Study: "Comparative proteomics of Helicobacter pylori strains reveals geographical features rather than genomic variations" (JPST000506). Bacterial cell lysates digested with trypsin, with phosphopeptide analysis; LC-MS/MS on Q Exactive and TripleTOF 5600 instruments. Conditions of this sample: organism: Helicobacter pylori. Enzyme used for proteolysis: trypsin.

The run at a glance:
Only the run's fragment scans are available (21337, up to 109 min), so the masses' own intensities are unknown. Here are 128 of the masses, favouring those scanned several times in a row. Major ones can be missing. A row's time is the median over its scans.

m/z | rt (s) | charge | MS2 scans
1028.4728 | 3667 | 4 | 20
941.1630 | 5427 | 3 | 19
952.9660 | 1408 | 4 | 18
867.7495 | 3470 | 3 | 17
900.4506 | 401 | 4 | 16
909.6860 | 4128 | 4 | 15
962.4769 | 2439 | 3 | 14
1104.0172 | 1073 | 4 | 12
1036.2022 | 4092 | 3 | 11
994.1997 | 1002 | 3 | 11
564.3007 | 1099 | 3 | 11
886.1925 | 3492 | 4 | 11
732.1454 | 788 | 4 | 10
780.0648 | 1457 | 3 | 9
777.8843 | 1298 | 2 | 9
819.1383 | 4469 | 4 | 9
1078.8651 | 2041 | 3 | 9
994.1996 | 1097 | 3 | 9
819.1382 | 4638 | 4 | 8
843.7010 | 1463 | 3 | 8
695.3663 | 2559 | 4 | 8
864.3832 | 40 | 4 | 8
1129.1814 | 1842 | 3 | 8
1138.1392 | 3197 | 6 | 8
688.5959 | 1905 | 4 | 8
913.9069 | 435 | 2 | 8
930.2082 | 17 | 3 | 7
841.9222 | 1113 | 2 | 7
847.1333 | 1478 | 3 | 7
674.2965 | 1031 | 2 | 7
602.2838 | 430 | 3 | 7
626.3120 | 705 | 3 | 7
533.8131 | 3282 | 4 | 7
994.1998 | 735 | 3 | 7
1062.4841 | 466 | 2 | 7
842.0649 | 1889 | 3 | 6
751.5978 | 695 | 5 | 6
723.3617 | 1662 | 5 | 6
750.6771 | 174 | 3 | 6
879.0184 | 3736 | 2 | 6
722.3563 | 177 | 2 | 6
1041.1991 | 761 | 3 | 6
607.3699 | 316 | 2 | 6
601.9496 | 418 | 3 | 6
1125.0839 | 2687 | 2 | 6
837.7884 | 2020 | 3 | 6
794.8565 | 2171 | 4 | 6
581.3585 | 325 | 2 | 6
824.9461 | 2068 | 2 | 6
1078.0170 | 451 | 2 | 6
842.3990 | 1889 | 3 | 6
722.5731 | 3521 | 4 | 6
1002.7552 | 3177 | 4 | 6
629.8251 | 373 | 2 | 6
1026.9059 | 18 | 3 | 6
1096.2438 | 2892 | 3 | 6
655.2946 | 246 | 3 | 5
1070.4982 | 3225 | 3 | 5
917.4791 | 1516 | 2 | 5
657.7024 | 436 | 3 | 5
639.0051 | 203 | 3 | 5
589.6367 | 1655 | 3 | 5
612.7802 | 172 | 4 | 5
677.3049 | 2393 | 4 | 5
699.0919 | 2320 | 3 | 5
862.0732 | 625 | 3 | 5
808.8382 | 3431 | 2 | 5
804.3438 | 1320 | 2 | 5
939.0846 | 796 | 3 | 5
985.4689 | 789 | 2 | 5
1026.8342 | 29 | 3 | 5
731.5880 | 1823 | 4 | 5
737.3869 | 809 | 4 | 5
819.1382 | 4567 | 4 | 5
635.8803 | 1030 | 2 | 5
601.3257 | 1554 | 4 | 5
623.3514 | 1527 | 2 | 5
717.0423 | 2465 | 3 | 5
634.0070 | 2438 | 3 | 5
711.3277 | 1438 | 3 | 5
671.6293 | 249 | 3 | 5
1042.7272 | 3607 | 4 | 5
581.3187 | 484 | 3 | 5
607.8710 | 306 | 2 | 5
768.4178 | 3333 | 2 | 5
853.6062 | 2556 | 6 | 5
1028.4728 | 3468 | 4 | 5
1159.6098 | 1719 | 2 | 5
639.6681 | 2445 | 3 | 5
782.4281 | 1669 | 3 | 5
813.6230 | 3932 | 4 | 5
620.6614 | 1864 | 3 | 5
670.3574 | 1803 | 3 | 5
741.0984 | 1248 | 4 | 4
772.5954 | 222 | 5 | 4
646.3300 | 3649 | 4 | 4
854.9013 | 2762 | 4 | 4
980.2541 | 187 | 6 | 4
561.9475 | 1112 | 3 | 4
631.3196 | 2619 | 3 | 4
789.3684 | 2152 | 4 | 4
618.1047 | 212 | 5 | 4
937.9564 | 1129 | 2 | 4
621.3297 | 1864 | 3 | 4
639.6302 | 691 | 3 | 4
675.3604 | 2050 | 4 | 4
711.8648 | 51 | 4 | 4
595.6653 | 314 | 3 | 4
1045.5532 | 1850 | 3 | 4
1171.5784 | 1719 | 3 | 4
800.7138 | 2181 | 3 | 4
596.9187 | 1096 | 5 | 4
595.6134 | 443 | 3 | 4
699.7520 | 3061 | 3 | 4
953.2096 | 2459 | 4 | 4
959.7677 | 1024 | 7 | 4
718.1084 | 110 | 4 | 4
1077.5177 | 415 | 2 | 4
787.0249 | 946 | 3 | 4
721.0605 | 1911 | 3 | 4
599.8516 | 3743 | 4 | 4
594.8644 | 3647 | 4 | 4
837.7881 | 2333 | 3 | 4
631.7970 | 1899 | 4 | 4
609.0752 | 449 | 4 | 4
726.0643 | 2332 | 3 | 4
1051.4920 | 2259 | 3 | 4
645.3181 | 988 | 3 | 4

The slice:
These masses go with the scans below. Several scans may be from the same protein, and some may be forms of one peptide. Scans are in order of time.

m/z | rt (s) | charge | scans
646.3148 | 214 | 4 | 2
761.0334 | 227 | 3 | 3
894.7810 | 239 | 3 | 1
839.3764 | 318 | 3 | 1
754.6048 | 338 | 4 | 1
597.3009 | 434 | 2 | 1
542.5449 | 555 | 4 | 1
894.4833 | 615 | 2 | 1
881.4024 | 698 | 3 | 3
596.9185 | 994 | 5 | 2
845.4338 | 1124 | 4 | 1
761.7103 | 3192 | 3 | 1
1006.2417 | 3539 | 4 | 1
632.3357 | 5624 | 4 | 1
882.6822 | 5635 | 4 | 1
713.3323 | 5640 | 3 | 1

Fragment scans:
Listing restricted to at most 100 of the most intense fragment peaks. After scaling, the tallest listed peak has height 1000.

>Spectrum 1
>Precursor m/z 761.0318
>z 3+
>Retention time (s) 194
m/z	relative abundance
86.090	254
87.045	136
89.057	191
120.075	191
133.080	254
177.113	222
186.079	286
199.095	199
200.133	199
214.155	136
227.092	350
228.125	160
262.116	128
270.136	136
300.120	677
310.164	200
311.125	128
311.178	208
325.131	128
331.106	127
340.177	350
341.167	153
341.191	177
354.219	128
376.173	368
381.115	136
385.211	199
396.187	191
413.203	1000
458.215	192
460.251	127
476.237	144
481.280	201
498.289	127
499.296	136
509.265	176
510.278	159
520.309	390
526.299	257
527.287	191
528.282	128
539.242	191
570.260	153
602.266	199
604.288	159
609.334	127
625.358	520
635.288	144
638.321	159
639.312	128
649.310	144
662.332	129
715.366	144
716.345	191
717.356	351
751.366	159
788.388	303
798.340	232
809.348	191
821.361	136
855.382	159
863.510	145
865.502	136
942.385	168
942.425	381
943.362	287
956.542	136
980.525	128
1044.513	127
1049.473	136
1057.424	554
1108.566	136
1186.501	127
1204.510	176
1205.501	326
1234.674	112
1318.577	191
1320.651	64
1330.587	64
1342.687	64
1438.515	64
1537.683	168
Call: [+57.0215]-GANLIVLPELFDSGYC[+57.0215]VNDK, likely, 75%; alternatively other, unlikely, 25%
Protein: N-carbomoyl-D-amino acid amidohydrolase (BB468_01860, A0AB36S2A6), if the peptide is right
Annotated peaks: 186.079 is b2, 300.120 is b3, 376.173 is y3, 381.115 is internal GYC[+57.0215], 385.211 is a4, 396.187 is b4-NH3, 413.203 is b4, 458.215 is y4-NH3, 509.265 is b5-NH3, 526.299 is b5, 625.358 is b6, 635.288 is y5, 798.340 is y6, 855.382 is y7, 942.385 is y8, 1057.424 is y9, 1186.501 is y10-H2O, 1204.510 is y10

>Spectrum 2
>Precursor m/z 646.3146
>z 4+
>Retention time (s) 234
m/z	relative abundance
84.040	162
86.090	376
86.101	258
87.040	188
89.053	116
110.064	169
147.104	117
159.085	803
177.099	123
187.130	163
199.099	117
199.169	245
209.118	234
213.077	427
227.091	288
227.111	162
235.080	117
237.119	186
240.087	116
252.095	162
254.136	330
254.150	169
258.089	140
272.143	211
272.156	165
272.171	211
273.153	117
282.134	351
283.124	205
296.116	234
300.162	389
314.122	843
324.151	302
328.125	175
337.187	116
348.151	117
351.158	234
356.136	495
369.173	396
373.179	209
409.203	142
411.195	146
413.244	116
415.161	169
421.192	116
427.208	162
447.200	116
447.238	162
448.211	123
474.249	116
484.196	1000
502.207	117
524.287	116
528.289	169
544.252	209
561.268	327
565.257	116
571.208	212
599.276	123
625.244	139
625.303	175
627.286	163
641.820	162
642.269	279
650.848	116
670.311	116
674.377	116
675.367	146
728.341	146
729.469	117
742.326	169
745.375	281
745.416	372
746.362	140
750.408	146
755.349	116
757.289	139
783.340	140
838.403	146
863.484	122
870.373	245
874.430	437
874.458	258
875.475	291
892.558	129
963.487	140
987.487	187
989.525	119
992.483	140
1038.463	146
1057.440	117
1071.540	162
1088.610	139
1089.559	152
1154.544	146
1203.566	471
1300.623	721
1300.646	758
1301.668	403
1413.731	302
Call: [+57.0215]-ELSPEEQWLLPDTIEAINHYK, possible, 50%; alternatively E[+57.0215]LSPEEQWLLPDTIEAINHYK, unlikely, 15%; alternatively other, unlikely, 35%
Protein: Isocitrate dehydrogenase [NADP] (icd, P56063), if the peptide is right
Annotated peaks for the leading candidate: 272.156 is a2, 282.134 is b2-H2O, 300.162 is b2, 369.173 is b3-H2O, 447.238 is y3, 484.196 is internal PEEQ, 544.252 is y4-NH3, 561.268 is y4, 641.820 is precursor-H2O⁴⁺, 650.848 is y11²⁺, 674.377 is y5, 742.326 is b6, 745.416 is y6, 870.373 is b7, 874.430 is y7, 987.487 is y8, 1038.463 is b8-H2O, 1071.540 is y9-NH3, 1088.610 is y9, 1089.559 is y18-H2O²⁺, 1203.566 is y10, 1300.646 is y11, 1301.668 is y11 13C, 1413.731 is y12

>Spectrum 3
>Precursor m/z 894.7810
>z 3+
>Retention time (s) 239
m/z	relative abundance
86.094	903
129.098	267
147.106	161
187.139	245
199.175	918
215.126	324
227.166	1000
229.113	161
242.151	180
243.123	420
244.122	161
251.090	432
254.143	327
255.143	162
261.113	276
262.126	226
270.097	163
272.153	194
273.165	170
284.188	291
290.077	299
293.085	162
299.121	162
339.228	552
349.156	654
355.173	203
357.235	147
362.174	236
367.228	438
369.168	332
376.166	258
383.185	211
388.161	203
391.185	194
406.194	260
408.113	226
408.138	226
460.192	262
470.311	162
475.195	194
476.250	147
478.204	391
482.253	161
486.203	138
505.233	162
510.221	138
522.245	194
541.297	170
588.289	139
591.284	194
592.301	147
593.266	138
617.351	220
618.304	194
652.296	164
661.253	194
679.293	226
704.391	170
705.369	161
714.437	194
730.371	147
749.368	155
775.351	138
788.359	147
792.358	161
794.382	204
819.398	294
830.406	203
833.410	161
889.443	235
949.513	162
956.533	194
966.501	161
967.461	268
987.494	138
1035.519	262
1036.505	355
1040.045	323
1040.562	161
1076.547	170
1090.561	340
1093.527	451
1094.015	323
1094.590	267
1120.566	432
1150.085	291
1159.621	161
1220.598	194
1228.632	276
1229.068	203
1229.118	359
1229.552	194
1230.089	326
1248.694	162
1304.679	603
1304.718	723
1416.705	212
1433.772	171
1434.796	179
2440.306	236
Call: LLGTLDYKNAC[+57.0215]EPLKFDLLESDK, confident, 99%
Protein: Uncharacterized protein (AA977_00745, A0A1A9HDC1)
Annotated peaks: 86.094 is imm L/I, 199.175 is a2, 227.166 is b2, 244.122 is y2-H2O, 284.188 is b3, 367.228 is b4-H2O, 460.192 is y4-H2O, 478.204 is y4, 591.284 is y5, 704.391 is y6, 788.359 is y13-H2O²⁺, 819.398 is y7, 966.501 is y8, 1035.519 is y17²⁺, 1076.547 is y9-H2O, 1094.590 is y9, 1228.632 is y21²⁺, 1229.118 is y21²⁺ 13C, 1304.718 is y11, 1416.705 is y12-NH3, 1433.772 is y12, 1434.796 is y12 13C

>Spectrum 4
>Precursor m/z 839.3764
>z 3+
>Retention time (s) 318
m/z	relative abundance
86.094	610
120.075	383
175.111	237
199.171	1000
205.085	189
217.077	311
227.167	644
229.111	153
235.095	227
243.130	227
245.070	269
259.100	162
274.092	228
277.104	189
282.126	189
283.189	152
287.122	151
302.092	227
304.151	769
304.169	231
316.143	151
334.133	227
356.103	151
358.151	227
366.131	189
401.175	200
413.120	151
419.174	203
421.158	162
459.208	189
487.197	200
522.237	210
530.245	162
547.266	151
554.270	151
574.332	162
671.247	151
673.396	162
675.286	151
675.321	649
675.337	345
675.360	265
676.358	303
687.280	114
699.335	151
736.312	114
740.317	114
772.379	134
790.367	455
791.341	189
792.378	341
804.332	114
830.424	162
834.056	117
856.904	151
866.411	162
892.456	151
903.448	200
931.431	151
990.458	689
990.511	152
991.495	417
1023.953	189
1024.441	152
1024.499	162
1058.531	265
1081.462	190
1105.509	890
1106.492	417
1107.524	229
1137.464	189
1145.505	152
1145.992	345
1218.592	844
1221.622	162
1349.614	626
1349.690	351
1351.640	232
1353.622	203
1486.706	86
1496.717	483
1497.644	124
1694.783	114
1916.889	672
Call: LLEDEGFESFMIDSLDGAKDER, confident, 99%
Protein: NAD kinase (ppnK, A0A238GWK8)
Annotated peaks: 86.094 is imm L/I, 227.167 is b2, 304.169 is y2, 401.175 is y3-H2O, 419.174 is y3, 487.197 is internal LEDE, 530.245 is y4-NH3, 547.266 is y4, 675.321 is y12²⁺, 675.337 is y6, 740.317 is y13-NH3²⁺, 772.379 is y7-H2O, 790.367 is y7, 792.378 is y14²⁺, 856.904 is y15²⁺, 903.448 is y8, 990.511 is y9, 1105.509 is y10, 1145.505 is y20²⁺, 1145.992 is y20²⁺ 13C, 1218.592 is y11, 1349.614 is y12, 1496.717 is y13, 1694.783 is y15-H2O, 1916.889 is y17

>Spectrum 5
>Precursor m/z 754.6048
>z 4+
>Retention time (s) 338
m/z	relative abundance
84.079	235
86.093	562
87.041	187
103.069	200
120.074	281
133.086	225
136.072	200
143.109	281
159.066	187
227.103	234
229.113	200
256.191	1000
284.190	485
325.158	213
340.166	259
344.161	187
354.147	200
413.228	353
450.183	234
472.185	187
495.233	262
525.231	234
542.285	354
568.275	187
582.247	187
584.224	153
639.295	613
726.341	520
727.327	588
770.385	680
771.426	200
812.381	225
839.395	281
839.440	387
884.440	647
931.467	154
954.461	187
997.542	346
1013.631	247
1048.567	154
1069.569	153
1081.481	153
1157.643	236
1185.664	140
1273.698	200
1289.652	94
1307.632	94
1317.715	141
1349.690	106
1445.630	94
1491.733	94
Call: [+57.0215]-LLEELDNIANTTSFNGQQMLSGSFSNK, possible, 40%; alternatively other, possible, 60%
Protein: Flagellin B (flaB, Q07911), if the peptide is right
Annotated peaks: 84.079 is imm K-NH3, 284.190 is b2, 413.228 is b3, 542.285 is b4, 639.295 is y6, 726.341 is y7, 770.385 is b6, 839.440 is y8, 884.440 is b7, 997.542 is b8, 1081.481 is y10-NH3

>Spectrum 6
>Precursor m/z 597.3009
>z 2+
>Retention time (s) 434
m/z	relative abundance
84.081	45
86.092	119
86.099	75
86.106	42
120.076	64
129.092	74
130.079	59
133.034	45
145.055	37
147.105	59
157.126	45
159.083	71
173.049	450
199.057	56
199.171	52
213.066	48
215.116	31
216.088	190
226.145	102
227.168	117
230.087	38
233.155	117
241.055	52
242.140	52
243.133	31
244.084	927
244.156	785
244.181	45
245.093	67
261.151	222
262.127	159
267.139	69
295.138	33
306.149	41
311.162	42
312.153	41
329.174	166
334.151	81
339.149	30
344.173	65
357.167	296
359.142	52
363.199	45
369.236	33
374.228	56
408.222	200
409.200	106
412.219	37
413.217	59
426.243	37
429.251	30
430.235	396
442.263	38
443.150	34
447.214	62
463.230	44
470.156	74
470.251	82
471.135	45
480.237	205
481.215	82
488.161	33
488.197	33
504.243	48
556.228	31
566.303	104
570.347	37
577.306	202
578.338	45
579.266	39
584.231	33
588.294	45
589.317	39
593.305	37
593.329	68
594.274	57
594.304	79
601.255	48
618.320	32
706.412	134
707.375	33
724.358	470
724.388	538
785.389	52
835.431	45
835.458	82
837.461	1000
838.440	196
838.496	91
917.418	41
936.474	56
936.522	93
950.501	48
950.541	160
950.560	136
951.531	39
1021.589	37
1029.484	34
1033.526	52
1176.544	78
Call: KDLLEN[+0.9840]AFDK, unlikely, 20%; alternatively EIDKNPTTFK with an M+1 precursor, unlikely, 10%; alternatively KDLLENAFDK with an M+1 precursor, unlikely, 5%; alternatively other, likely, 65%
Protein: 8-amino-7-oxononanoate synthase (B0X56_01930, A0ABD6QYD3), if the peptide is right
Annotated peaks for the leading candidate: 84.081 is imm K-NH3, 86.099 is imm L/I, 409.200 is y3, 463.230 is y4-NH3, 480.237 is y4, 588.294 is precursor-H2O²⁺, 785.389 is b7, 950.501 is y8, 1029.484 is b9-H2O

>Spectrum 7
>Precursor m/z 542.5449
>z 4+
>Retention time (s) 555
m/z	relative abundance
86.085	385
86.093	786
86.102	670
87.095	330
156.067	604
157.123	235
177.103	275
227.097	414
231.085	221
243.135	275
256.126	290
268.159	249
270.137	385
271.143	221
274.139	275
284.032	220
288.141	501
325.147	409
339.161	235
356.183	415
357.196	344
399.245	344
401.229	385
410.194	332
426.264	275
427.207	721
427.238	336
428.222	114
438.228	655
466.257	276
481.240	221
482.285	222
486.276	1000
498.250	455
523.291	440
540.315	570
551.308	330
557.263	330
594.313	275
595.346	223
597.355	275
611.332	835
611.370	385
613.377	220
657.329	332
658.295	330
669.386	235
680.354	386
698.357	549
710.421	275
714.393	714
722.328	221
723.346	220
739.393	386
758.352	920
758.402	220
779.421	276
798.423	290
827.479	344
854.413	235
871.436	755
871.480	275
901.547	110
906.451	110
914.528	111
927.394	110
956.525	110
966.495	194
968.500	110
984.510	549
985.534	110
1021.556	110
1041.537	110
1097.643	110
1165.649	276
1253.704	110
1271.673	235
Call: IALQNAVSVSSLLLTTEATVH, confident, 99%
Protein: Chaperonin GroEL (groEL, P42383)
Annotated peaks: 86.093 is a1, 256.126 is internal SVS-H2O, 274.139 is internal SVS, 356.183 is y3, 401.229 is internal SSLL, 426.264 is b4, 427.207 is y8-H2O²⁺, 427.238 is y4, 523.291 is b5-NH3, 540.315 is b5, 594.313 is b6-NH3, 611.332 is b6, 657.329 is y6, 710.421 is b7, 758.352 is y7, 779.421 is b8-H2O, 871.436 is y8, 871.480 is y17²⁺, 966.495 is b10-NH3, 984.510 is y9, 1097.643 is y10, 1165.649 is b12-H2O, 1253.704 is y12-H2O, 1271.673 is y12

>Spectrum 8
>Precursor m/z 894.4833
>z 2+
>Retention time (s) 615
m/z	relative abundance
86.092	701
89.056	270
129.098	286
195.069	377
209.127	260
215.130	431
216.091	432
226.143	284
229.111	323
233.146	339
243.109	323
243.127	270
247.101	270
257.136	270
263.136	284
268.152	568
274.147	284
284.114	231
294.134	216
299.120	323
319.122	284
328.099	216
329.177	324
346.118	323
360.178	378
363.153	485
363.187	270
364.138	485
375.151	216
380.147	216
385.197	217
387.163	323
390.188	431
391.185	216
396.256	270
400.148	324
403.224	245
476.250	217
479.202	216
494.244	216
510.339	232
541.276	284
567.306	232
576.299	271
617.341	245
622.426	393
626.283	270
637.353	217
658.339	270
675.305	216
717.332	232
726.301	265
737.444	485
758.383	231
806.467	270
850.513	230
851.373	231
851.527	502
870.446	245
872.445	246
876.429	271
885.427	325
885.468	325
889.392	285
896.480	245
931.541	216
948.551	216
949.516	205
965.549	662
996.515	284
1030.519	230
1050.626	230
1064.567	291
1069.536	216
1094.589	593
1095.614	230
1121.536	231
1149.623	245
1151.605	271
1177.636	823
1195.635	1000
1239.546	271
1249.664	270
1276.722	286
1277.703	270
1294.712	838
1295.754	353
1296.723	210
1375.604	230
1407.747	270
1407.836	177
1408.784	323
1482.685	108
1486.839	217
Call: KPAVILDLDETVLNTF, confident, 99%
Protein: 5'-nucleotidase, lipoprotein e(P4) family (HGK51_06145, A0ABD7CDB6)
Annotated peaks: 209.127 is b2-NH3, 226.143 is b2, 329.177 is internal LNT, 346.118 is internal DET, 363.153 is y3-H2O, 364.138 is y3-NH3, 396.256 is b4, 476.250 is y4-H2O, 494.244 is y4, 576.299 is y5-NH3, 622.426 is b6, 737.444 is b7, 850.513 is b8, 885.468 is precursor-H2O²⁺, 948.551 is b9-NH3, 965.549 is b9, 1094.589 is b10, 1177.636 is b11-H2O, 1195.635 is b11, 1276.722 is b12-H2O, 1277.703 is b12-NH3, 1294.712 is b12, 1407.747 is b13

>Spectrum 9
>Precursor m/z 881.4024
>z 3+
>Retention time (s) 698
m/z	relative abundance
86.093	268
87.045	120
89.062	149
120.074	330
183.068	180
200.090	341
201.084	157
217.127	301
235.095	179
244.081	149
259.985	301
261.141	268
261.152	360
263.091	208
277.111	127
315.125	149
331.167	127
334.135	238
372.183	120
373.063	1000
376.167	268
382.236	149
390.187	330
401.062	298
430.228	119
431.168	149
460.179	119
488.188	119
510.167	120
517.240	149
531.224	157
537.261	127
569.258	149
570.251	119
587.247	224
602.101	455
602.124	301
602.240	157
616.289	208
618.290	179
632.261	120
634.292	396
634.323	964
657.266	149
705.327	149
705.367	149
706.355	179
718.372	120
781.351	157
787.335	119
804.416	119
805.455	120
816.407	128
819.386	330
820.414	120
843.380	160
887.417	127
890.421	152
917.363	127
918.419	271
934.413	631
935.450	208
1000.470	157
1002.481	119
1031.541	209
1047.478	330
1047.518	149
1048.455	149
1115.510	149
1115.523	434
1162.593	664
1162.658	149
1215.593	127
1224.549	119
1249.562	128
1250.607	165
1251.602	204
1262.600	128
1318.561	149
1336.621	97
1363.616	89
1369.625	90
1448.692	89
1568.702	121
Call: AQ[+0.9840]NDDKLTIDFEGFIDNAPFEGGK, likely, 75%; alternatively AQN[+0.9840]DDKLTIDFEGFIDNAPFEGGK, unlikely, 20%
Protein: Trigger factor (tig, P56420)
Annotated peaks for the leading candidate: 201.084 is b2, 261.152 is y3, 315.125 is b3, 334.135 is internal FEG, 372.183 is y4-H2O, 390.187 is y4, 537.261 is y5, 616.289 is y6-H2O, 634.323 is y6, 705.367 is y7, 819.386 is y8, 887.417 is b8, 934.413 is y9, 1000.470 is b9, 1047.518 is y10, 1115.523 is b10, 1251.602 is y12, 1262.600 is b11, 1363.616 is y13-NH3, 1448.692 is b13

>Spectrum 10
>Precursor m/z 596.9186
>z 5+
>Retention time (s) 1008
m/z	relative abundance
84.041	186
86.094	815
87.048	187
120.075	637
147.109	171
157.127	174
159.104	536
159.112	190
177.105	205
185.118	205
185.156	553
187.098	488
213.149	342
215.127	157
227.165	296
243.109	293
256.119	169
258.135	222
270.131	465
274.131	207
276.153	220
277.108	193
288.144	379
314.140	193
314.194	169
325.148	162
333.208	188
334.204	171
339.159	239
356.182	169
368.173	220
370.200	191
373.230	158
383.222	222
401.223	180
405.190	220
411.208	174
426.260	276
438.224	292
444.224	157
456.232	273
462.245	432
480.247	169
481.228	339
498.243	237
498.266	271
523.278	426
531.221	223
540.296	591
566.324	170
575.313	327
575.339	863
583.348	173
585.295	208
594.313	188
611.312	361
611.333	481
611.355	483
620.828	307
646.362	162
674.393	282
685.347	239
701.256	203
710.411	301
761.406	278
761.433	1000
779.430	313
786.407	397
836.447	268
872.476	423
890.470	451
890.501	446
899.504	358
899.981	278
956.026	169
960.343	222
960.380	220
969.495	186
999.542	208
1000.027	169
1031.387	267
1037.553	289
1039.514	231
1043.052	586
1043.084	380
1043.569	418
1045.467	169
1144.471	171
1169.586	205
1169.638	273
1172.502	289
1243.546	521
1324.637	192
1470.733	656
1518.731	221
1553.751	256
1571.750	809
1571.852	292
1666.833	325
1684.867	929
Against scan 7, the neutral mass is about 813.41 Da heavier. Recurring here: scan 7's b4 and b7. Moved by the same mass: that scan's y6 to 1470.733 (y12 here), y7 to 1571.750 (y13 here), y8 to 1684.867 (y14 here).
Call: IALQNAVSVSSLLLTTEATVH[+57.0215]EIKEEK, possible, 50%; alternatively IALQNAVSVSSLLLTTEATVHE[+57.0215]IKEEK, unlikely, 15%; alternatively IALQNAVSVSSLLLTTEATVHEIK[+57.0215]EEK, unlikely, 5%; alternatively other, unlikely, 30%
Protein: Chaperonin GroEL (groEL, P42383), if the peptide is right
Annotated peaks for the leading candidate: 84.041 is imm E-H2O, 86.094 is imm L/I, 147.109 is y1, 157.127 is a2, 258.135 is y2-H2O, 276.153 is y2, 314.140 is internal QNA, 405.190 is y3, 426.260 is b4, 523.278 is b5-NH3, 540.296 is b5, 583.348 is a6, 585.295 is y9²⁺, 594.313 is b6-NH3, 611.355 is b6, 620.828 is y10²⁺, 646.362 is y5, 685.347 is y11²⁺, 710.411 is b7, 779.430 is b8-H2O, 786.407 is y13²⁺, 890.470 is y15-H2O²⁺, 899.504 is y15²⁺, 956.026 is y16²⁺, 969.495 is y7, 999.542 is y17²⁺, 1043.052 is y18²⁺, 1043.569 is y18²⁺ 13C, 1169.638 is y9, 1470.733 is y12, 1553.751 is y13-H2O, 1571.750 is y13, 1666.833 is y14-H2O, 1684.867 is y14

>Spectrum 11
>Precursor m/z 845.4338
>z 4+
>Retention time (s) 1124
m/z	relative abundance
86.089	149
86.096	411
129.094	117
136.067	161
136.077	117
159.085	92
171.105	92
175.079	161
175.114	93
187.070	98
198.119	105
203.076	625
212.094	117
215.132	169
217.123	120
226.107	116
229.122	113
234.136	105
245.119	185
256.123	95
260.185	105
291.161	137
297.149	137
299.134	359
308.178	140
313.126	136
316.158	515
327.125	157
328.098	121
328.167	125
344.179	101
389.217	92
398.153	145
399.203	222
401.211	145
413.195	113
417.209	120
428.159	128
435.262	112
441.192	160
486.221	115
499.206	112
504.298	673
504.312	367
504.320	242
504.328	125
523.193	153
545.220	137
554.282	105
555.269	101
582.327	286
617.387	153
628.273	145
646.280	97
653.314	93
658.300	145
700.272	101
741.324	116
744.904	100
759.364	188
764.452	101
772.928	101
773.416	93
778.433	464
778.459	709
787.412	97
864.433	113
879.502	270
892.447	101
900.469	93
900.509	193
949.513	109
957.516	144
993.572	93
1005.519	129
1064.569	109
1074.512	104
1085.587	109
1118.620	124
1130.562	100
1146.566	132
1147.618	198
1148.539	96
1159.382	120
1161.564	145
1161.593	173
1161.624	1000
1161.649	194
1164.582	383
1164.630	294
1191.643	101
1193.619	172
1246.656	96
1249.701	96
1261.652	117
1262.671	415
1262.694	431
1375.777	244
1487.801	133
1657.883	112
Call: LGVEAEVHGIIGATENM[+57.0215]IGPAAYKPDDILISK, unlikely, 5%; alternatively LGVEAEVHGIIGATENMIGPAAYKPD[+57.0215]DILISK, unlikely, 5%; alternatively LGVEAEVHGIIGATENMIGPAAYKPDD[+57.0215]ILISK, unlikely, 5%; alternatively LGVEAEVHGIIGATE[+57.0215]NMIGPAAYKPDDILISK, unlikely, 5%; alternatively other, likely, 80%
Protein: Cytosol aminopeptidase (pepA, O25294), if the peptide is right
Annotated peaks for the leading candidate: 86.096 is imm L/I, 136.077 is imm Y, 171.105 is b2, 217.123 is y2-NH3, 234.136 is y2, 787.412 is b16-NH3²⁺, 892.447 is b9, 900.509 is y8, 1005.519 is b10, 1085.587 is b22-H2O²⁺, 1118.620 is b11, 1191.643 is y10, 1246.656 is b13, 1262.694 is y11, 1487.801 is y14

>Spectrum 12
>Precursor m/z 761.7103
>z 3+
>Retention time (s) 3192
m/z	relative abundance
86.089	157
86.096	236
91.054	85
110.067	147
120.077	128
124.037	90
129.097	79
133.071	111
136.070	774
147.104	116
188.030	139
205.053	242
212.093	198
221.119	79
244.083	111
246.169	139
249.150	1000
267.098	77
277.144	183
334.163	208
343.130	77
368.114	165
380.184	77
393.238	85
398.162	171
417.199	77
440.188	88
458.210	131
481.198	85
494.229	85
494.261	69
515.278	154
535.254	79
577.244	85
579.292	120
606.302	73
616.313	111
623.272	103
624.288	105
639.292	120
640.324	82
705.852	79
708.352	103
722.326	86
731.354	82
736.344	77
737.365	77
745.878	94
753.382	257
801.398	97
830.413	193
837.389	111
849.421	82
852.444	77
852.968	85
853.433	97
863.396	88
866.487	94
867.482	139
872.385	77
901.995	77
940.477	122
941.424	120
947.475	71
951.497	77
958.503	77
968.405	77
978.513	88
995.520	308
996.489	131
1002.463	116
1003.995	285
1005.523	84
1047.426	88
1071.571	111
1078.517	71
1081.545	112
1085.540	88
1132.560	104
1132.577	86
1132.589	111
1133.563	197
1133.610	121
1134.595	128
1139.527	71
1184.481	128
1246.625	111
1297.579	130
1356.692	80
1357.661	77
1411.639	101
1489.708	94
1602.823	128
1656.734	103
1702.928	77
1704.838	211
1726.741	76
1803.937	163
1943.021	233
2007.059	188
Call: LYGM[+15.9949]VTLDQ[+0.9840]IHEIMQTFVK, possible, 45%; alternatively LYGM[+15.9949]VTLDQIHEIMQ[+0.9840]TFVK, unlikely, 20%; alternatively other, unlikely, 35%
Protein: 3-dehydroquinate dehydratase (aroQ, A0A086RT26), if the peptide is right
Annotated peaks for the leading candidate: 86.096 is imm L/I, 249.150 is a2, 277.144 is b2, 334.163 is b3, 393.238 is y3, 481.198 is b4, 736.344 is y6-NH3, 753.382 is y6, 849.421 is y7-NH3, 852.444 is y14²⁺, 866.487 is y7, 901.995 is y15²⁺, 978.513 is y8-NH3, 995.520 is y8, 1003.995 is y17²⁺, 1085.540 is y18²⁺, 1132.577 is y9, 1133.563 is b10-H2O, 1356.692 is y11-H2O, 1357.661 is y11-NH3, 1489.708 is y12, 1602.823 is y13, 2007.059 is y17

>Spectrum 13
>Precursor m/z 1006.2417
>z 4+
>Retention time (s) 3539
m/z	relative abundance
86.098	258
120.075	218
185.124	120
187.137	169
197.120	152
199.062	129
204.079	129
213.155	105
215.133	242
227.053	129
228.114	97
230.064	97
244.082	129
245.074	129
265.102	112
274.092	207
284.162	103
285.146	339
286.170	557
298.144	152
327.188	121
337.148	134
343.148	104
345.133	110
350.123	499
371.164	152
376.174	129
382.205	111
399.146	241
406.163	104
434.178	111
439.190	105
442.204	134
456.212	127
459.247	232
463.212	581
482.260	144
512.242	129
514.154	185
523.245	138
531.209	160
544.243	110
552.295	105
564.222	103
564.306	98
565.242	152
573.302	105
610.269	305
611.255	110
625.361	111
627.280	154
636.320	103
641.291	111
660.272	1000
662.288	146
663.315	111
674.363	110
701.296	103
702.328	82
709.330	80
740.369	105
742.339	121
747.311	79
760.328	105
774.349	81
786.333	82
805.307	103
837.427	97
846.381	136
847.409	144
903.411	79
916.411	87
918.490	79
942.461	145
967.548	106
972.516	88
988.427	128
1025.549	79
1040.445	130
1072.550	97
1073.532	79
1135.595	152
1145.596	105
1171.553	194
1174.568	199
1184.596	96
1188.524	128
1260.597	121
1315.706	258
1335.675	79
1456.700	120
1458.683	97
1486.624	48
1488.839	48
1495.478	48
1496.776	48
Call: no confident match

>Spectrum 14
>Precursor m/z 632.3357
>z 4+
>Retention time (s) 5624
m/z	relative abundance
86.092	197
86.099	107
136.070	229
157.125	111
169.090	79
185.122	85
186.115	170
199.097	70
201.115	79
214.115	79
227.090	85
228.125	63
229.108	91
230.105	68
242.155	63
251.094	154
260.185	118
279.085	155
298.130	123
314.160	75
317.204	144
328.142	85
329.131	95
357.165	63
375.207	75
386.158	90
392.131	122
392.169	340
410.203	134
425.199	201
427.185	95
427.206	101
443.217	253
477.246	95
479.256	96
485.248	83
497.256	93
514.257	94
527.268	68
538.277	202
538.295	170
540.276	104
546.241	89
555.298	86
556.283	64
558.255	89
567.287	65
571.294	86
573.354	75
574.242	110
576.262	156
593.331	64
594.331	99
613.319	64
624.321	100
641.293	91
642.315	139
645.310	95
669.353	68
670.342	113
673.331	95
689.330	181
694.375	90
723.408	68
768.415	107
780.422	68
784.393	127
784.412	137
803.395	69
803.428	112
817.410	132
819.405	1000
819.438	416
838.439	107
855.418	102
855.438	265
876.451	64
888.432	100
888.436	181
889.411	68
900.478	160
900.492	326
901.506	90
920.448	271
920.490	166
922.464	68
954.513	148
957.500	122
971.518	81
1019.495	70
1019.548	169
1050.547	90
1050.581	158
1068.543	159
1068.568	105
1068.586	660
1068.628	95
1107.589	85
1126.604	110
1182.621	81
Call: [+57.0215]-GVQTLLDAVIDYLPAPTEVVDIK, likely, 65%; alternatively other, unlikely, 35%
Protein: Elongation factor G (fusA, P56002), if the peptide is right
Annotated peaks: 86.099 is imm L/I, 214.115 is b2, 328.142 is internal PTE, 425.199 is b4-H2O, 427.206 is internal PTEV, 443.217 is b4, 538.295 is b5-H2O, 573.354 is y5, 784.412 is b7, 803.428 is y7, 838.439 is b8-NH3, 855.438 is b8, 900.492 is y8, 901.506 is y8 13C, 920.490 is y17-H2O²⁺, 954.513 is b9, 971.518 is y9, 1050.581 is b10-NH3, 1068.586 is y10, 1182.621 is b11

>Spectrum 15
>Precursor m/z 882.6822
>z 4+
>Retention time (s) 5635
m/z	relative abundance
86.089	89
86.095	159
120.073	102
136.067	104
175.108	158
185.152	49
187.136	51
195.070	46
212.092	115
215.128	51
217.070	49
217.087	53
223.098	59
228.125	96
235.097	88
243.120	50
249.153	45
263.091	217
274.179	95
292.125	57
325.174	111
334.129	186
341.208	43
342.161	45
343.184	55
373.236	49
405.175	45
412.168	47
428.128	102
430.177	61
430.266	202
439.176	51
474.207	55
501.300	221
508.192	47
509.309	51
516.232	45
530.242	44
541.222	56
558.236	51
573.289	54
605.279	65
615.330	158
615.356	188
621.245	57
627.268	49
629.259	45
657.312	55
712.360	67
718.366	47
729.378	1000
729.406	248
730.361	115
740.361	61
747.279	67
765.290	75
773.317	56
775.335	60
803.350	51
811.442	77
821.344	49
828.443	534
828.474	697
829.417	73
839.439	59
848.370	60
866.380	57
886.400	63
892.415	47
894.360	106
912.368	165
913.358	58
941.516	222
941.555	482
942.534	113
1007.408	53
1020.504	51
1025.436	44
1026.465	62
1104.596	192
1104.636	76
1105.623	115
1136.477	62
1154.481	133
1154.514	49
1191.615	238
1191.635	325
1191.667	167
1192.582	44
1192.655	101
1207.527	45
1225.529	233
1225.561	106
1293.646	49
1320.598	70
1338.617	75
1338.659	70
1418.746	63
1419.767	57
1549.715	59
Call: FDAASESGFIEAIQTIVQSDGGLSYLVNNAGVVR, confident, 99%
Protein: a variant or close relative of 3-oxoacyl-[acyl-carrier-protein] reductase (fabG, A0A7K1P154)
Annotated peaks: 86.095 is imm L/I, 187.136 is y3²⁺, 263.091 is b2, 274.179 is y2, 292.125 is internal SGF, 334.129 is b3, 405.175 is b4, 430.266 is y4, 474.207 is b5-H2O, 501.300 is y5, 615.356 is y6, 621.245 is b6, 712.360 is y7-NH3, 729.406 is y7, 747.279 is b8-H2O, 765.290 is b8, 811.442 is y8-NH3, 828.474 is y8, 894.360 is b9-H2O, 912.368 is b9, 913.358 is b9 13C, 941.555 is y9, 1007.408 is b10-H2O, 1025.436 is b10, 1104.636 is y10, 1136.477 is b11-H2O, 1154.514 is b11, 1191.635 is y11, 1192.655 is y11 13C, 1207.527 is b12-H2O, 1225.529 is b12, 1320.598 is b13-H2O, 1338.617 is b13, 1418.746 is y14, 1419.767 is y14 13C, 1549.715 is b15-H2O

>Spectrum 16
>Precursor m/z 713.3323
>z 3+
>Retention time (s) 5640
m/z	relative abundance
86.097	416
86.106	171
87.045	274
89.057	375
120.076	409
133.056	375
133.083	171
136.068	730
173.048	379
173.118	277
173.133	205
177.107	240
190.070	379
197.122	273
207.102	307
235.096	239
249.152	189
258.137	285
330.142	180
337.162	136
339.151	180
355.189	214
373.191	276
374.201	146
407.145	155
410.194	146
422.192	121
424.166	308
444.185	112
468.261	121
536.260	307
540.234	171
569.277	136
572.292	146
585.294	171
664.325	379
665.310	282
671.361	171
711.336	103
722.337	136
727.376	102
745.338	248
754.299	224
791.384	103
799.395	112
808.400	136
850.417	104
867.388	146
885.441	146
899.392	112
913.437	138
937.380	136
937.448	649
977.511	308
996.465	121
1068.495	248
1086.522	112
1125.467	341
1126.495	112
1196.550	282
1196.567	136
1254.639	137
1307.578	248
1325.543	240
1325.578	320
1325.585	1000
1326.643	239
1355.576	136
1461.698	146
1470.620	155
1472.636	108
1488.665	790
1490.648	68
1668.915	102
Call: SIEEIVHEMQEYILSFGN, confident, 99%
Protein: Adenylate kinase (adk, A0A1Q9J9V1)
Annotated peaks: 86.097 is imm L/I, 133.056 is y1, 173.133 is a2, 337.162 is y3, 407.145 is y4-NH3, 572.292 is b5, 671.361 is b6, 808.400 is b7, 937.448 is b8, 1068.495 is b9, 1196.567 is b10, 1307.578 is b11-H2O, 1325.585 is b11, 1470.620 is b12-H2O, 1488.665 is b12

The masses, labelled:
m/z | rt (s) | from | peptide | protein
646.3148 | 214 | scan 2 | [+57.0215]-ELSPEEQWLLPDTIEAINHYK (uncertain) | icd, if the peptide is right
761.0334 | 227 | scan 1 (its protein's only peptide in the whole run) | [+57.0215]-GANLIVLPELFDSGYC[+57.0215]VNDK (uncertain) | N-carbomoyl-D-amino acid amidohydrolase (A0AB36S2A6), if the peptide is right (rests on one peptide)
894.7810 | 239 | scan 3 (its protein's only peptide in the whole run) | LLGTLDYKNAC[+57.0215]EPLKFDLLESDK | Uncharacterized protein (A0A1A9HDC1) (rests on one peptide)
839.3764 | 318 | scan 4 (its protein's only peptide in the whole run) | LLEDEGFESFMIDSLDGAKDER | ppnK (rests on one peptide)
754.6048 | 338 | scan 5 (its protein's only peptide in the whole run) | [+57.0215]-LLEELDNIANTTSFNGQQMLSGSFSNK (only a guess) | flaB, if the peptide is right (rests on one peptide)
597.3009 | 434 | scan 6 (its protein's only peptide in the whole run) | KDLLEN[+0.9840]AFDK (only a guess) | 8-amino-7-oxononanoate synthase (A0ABD6QYD3), if the peptide is right (rests on one peptide)
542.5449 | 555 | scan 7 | IALQNAVSVSSLLLTTEATVH | groEL
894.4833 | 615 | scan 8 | KPAVILDLDETVLNTF | 5'-nucleotidase, lipoprotein e(P4) family (A0ABD7CDB6)
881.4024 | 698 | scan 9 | AQ[+0.9840]NDDKLTIDFEGFIDNAPFEGGK (site uncertain) | tig
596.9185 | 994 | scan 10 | IALQNAVSVSSLLLTTEATVH[+57.0215]EIKEEK (uncertain) | groEL, if the peptide is right
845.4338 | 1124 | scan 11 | LGVEAEVHGIIGATENM[+57.0215]IGPAAYKPDDILISK (only a guess) | pepA, if the peptide is right
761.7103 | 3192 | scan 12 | LYGM[+15.9949]VTLDQ[+0.9840]IHEIMQTFVK (only a guess) | aroQ, if the peptide is right
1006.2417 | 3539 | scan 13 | no label | -
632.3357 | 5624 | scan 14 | [+57.0215]-GVQTLLDAVIDYLPAPTEVVDIK (uncertain) | fusA, if the peptide is right
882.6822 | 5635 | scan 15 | FDAASESGFIEAIQTIVQSDGGLSYLVNNAGVVR | a variant or close relative of fabG
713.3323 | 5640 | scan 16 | SIEEIVHEMQEYILSFGN | adk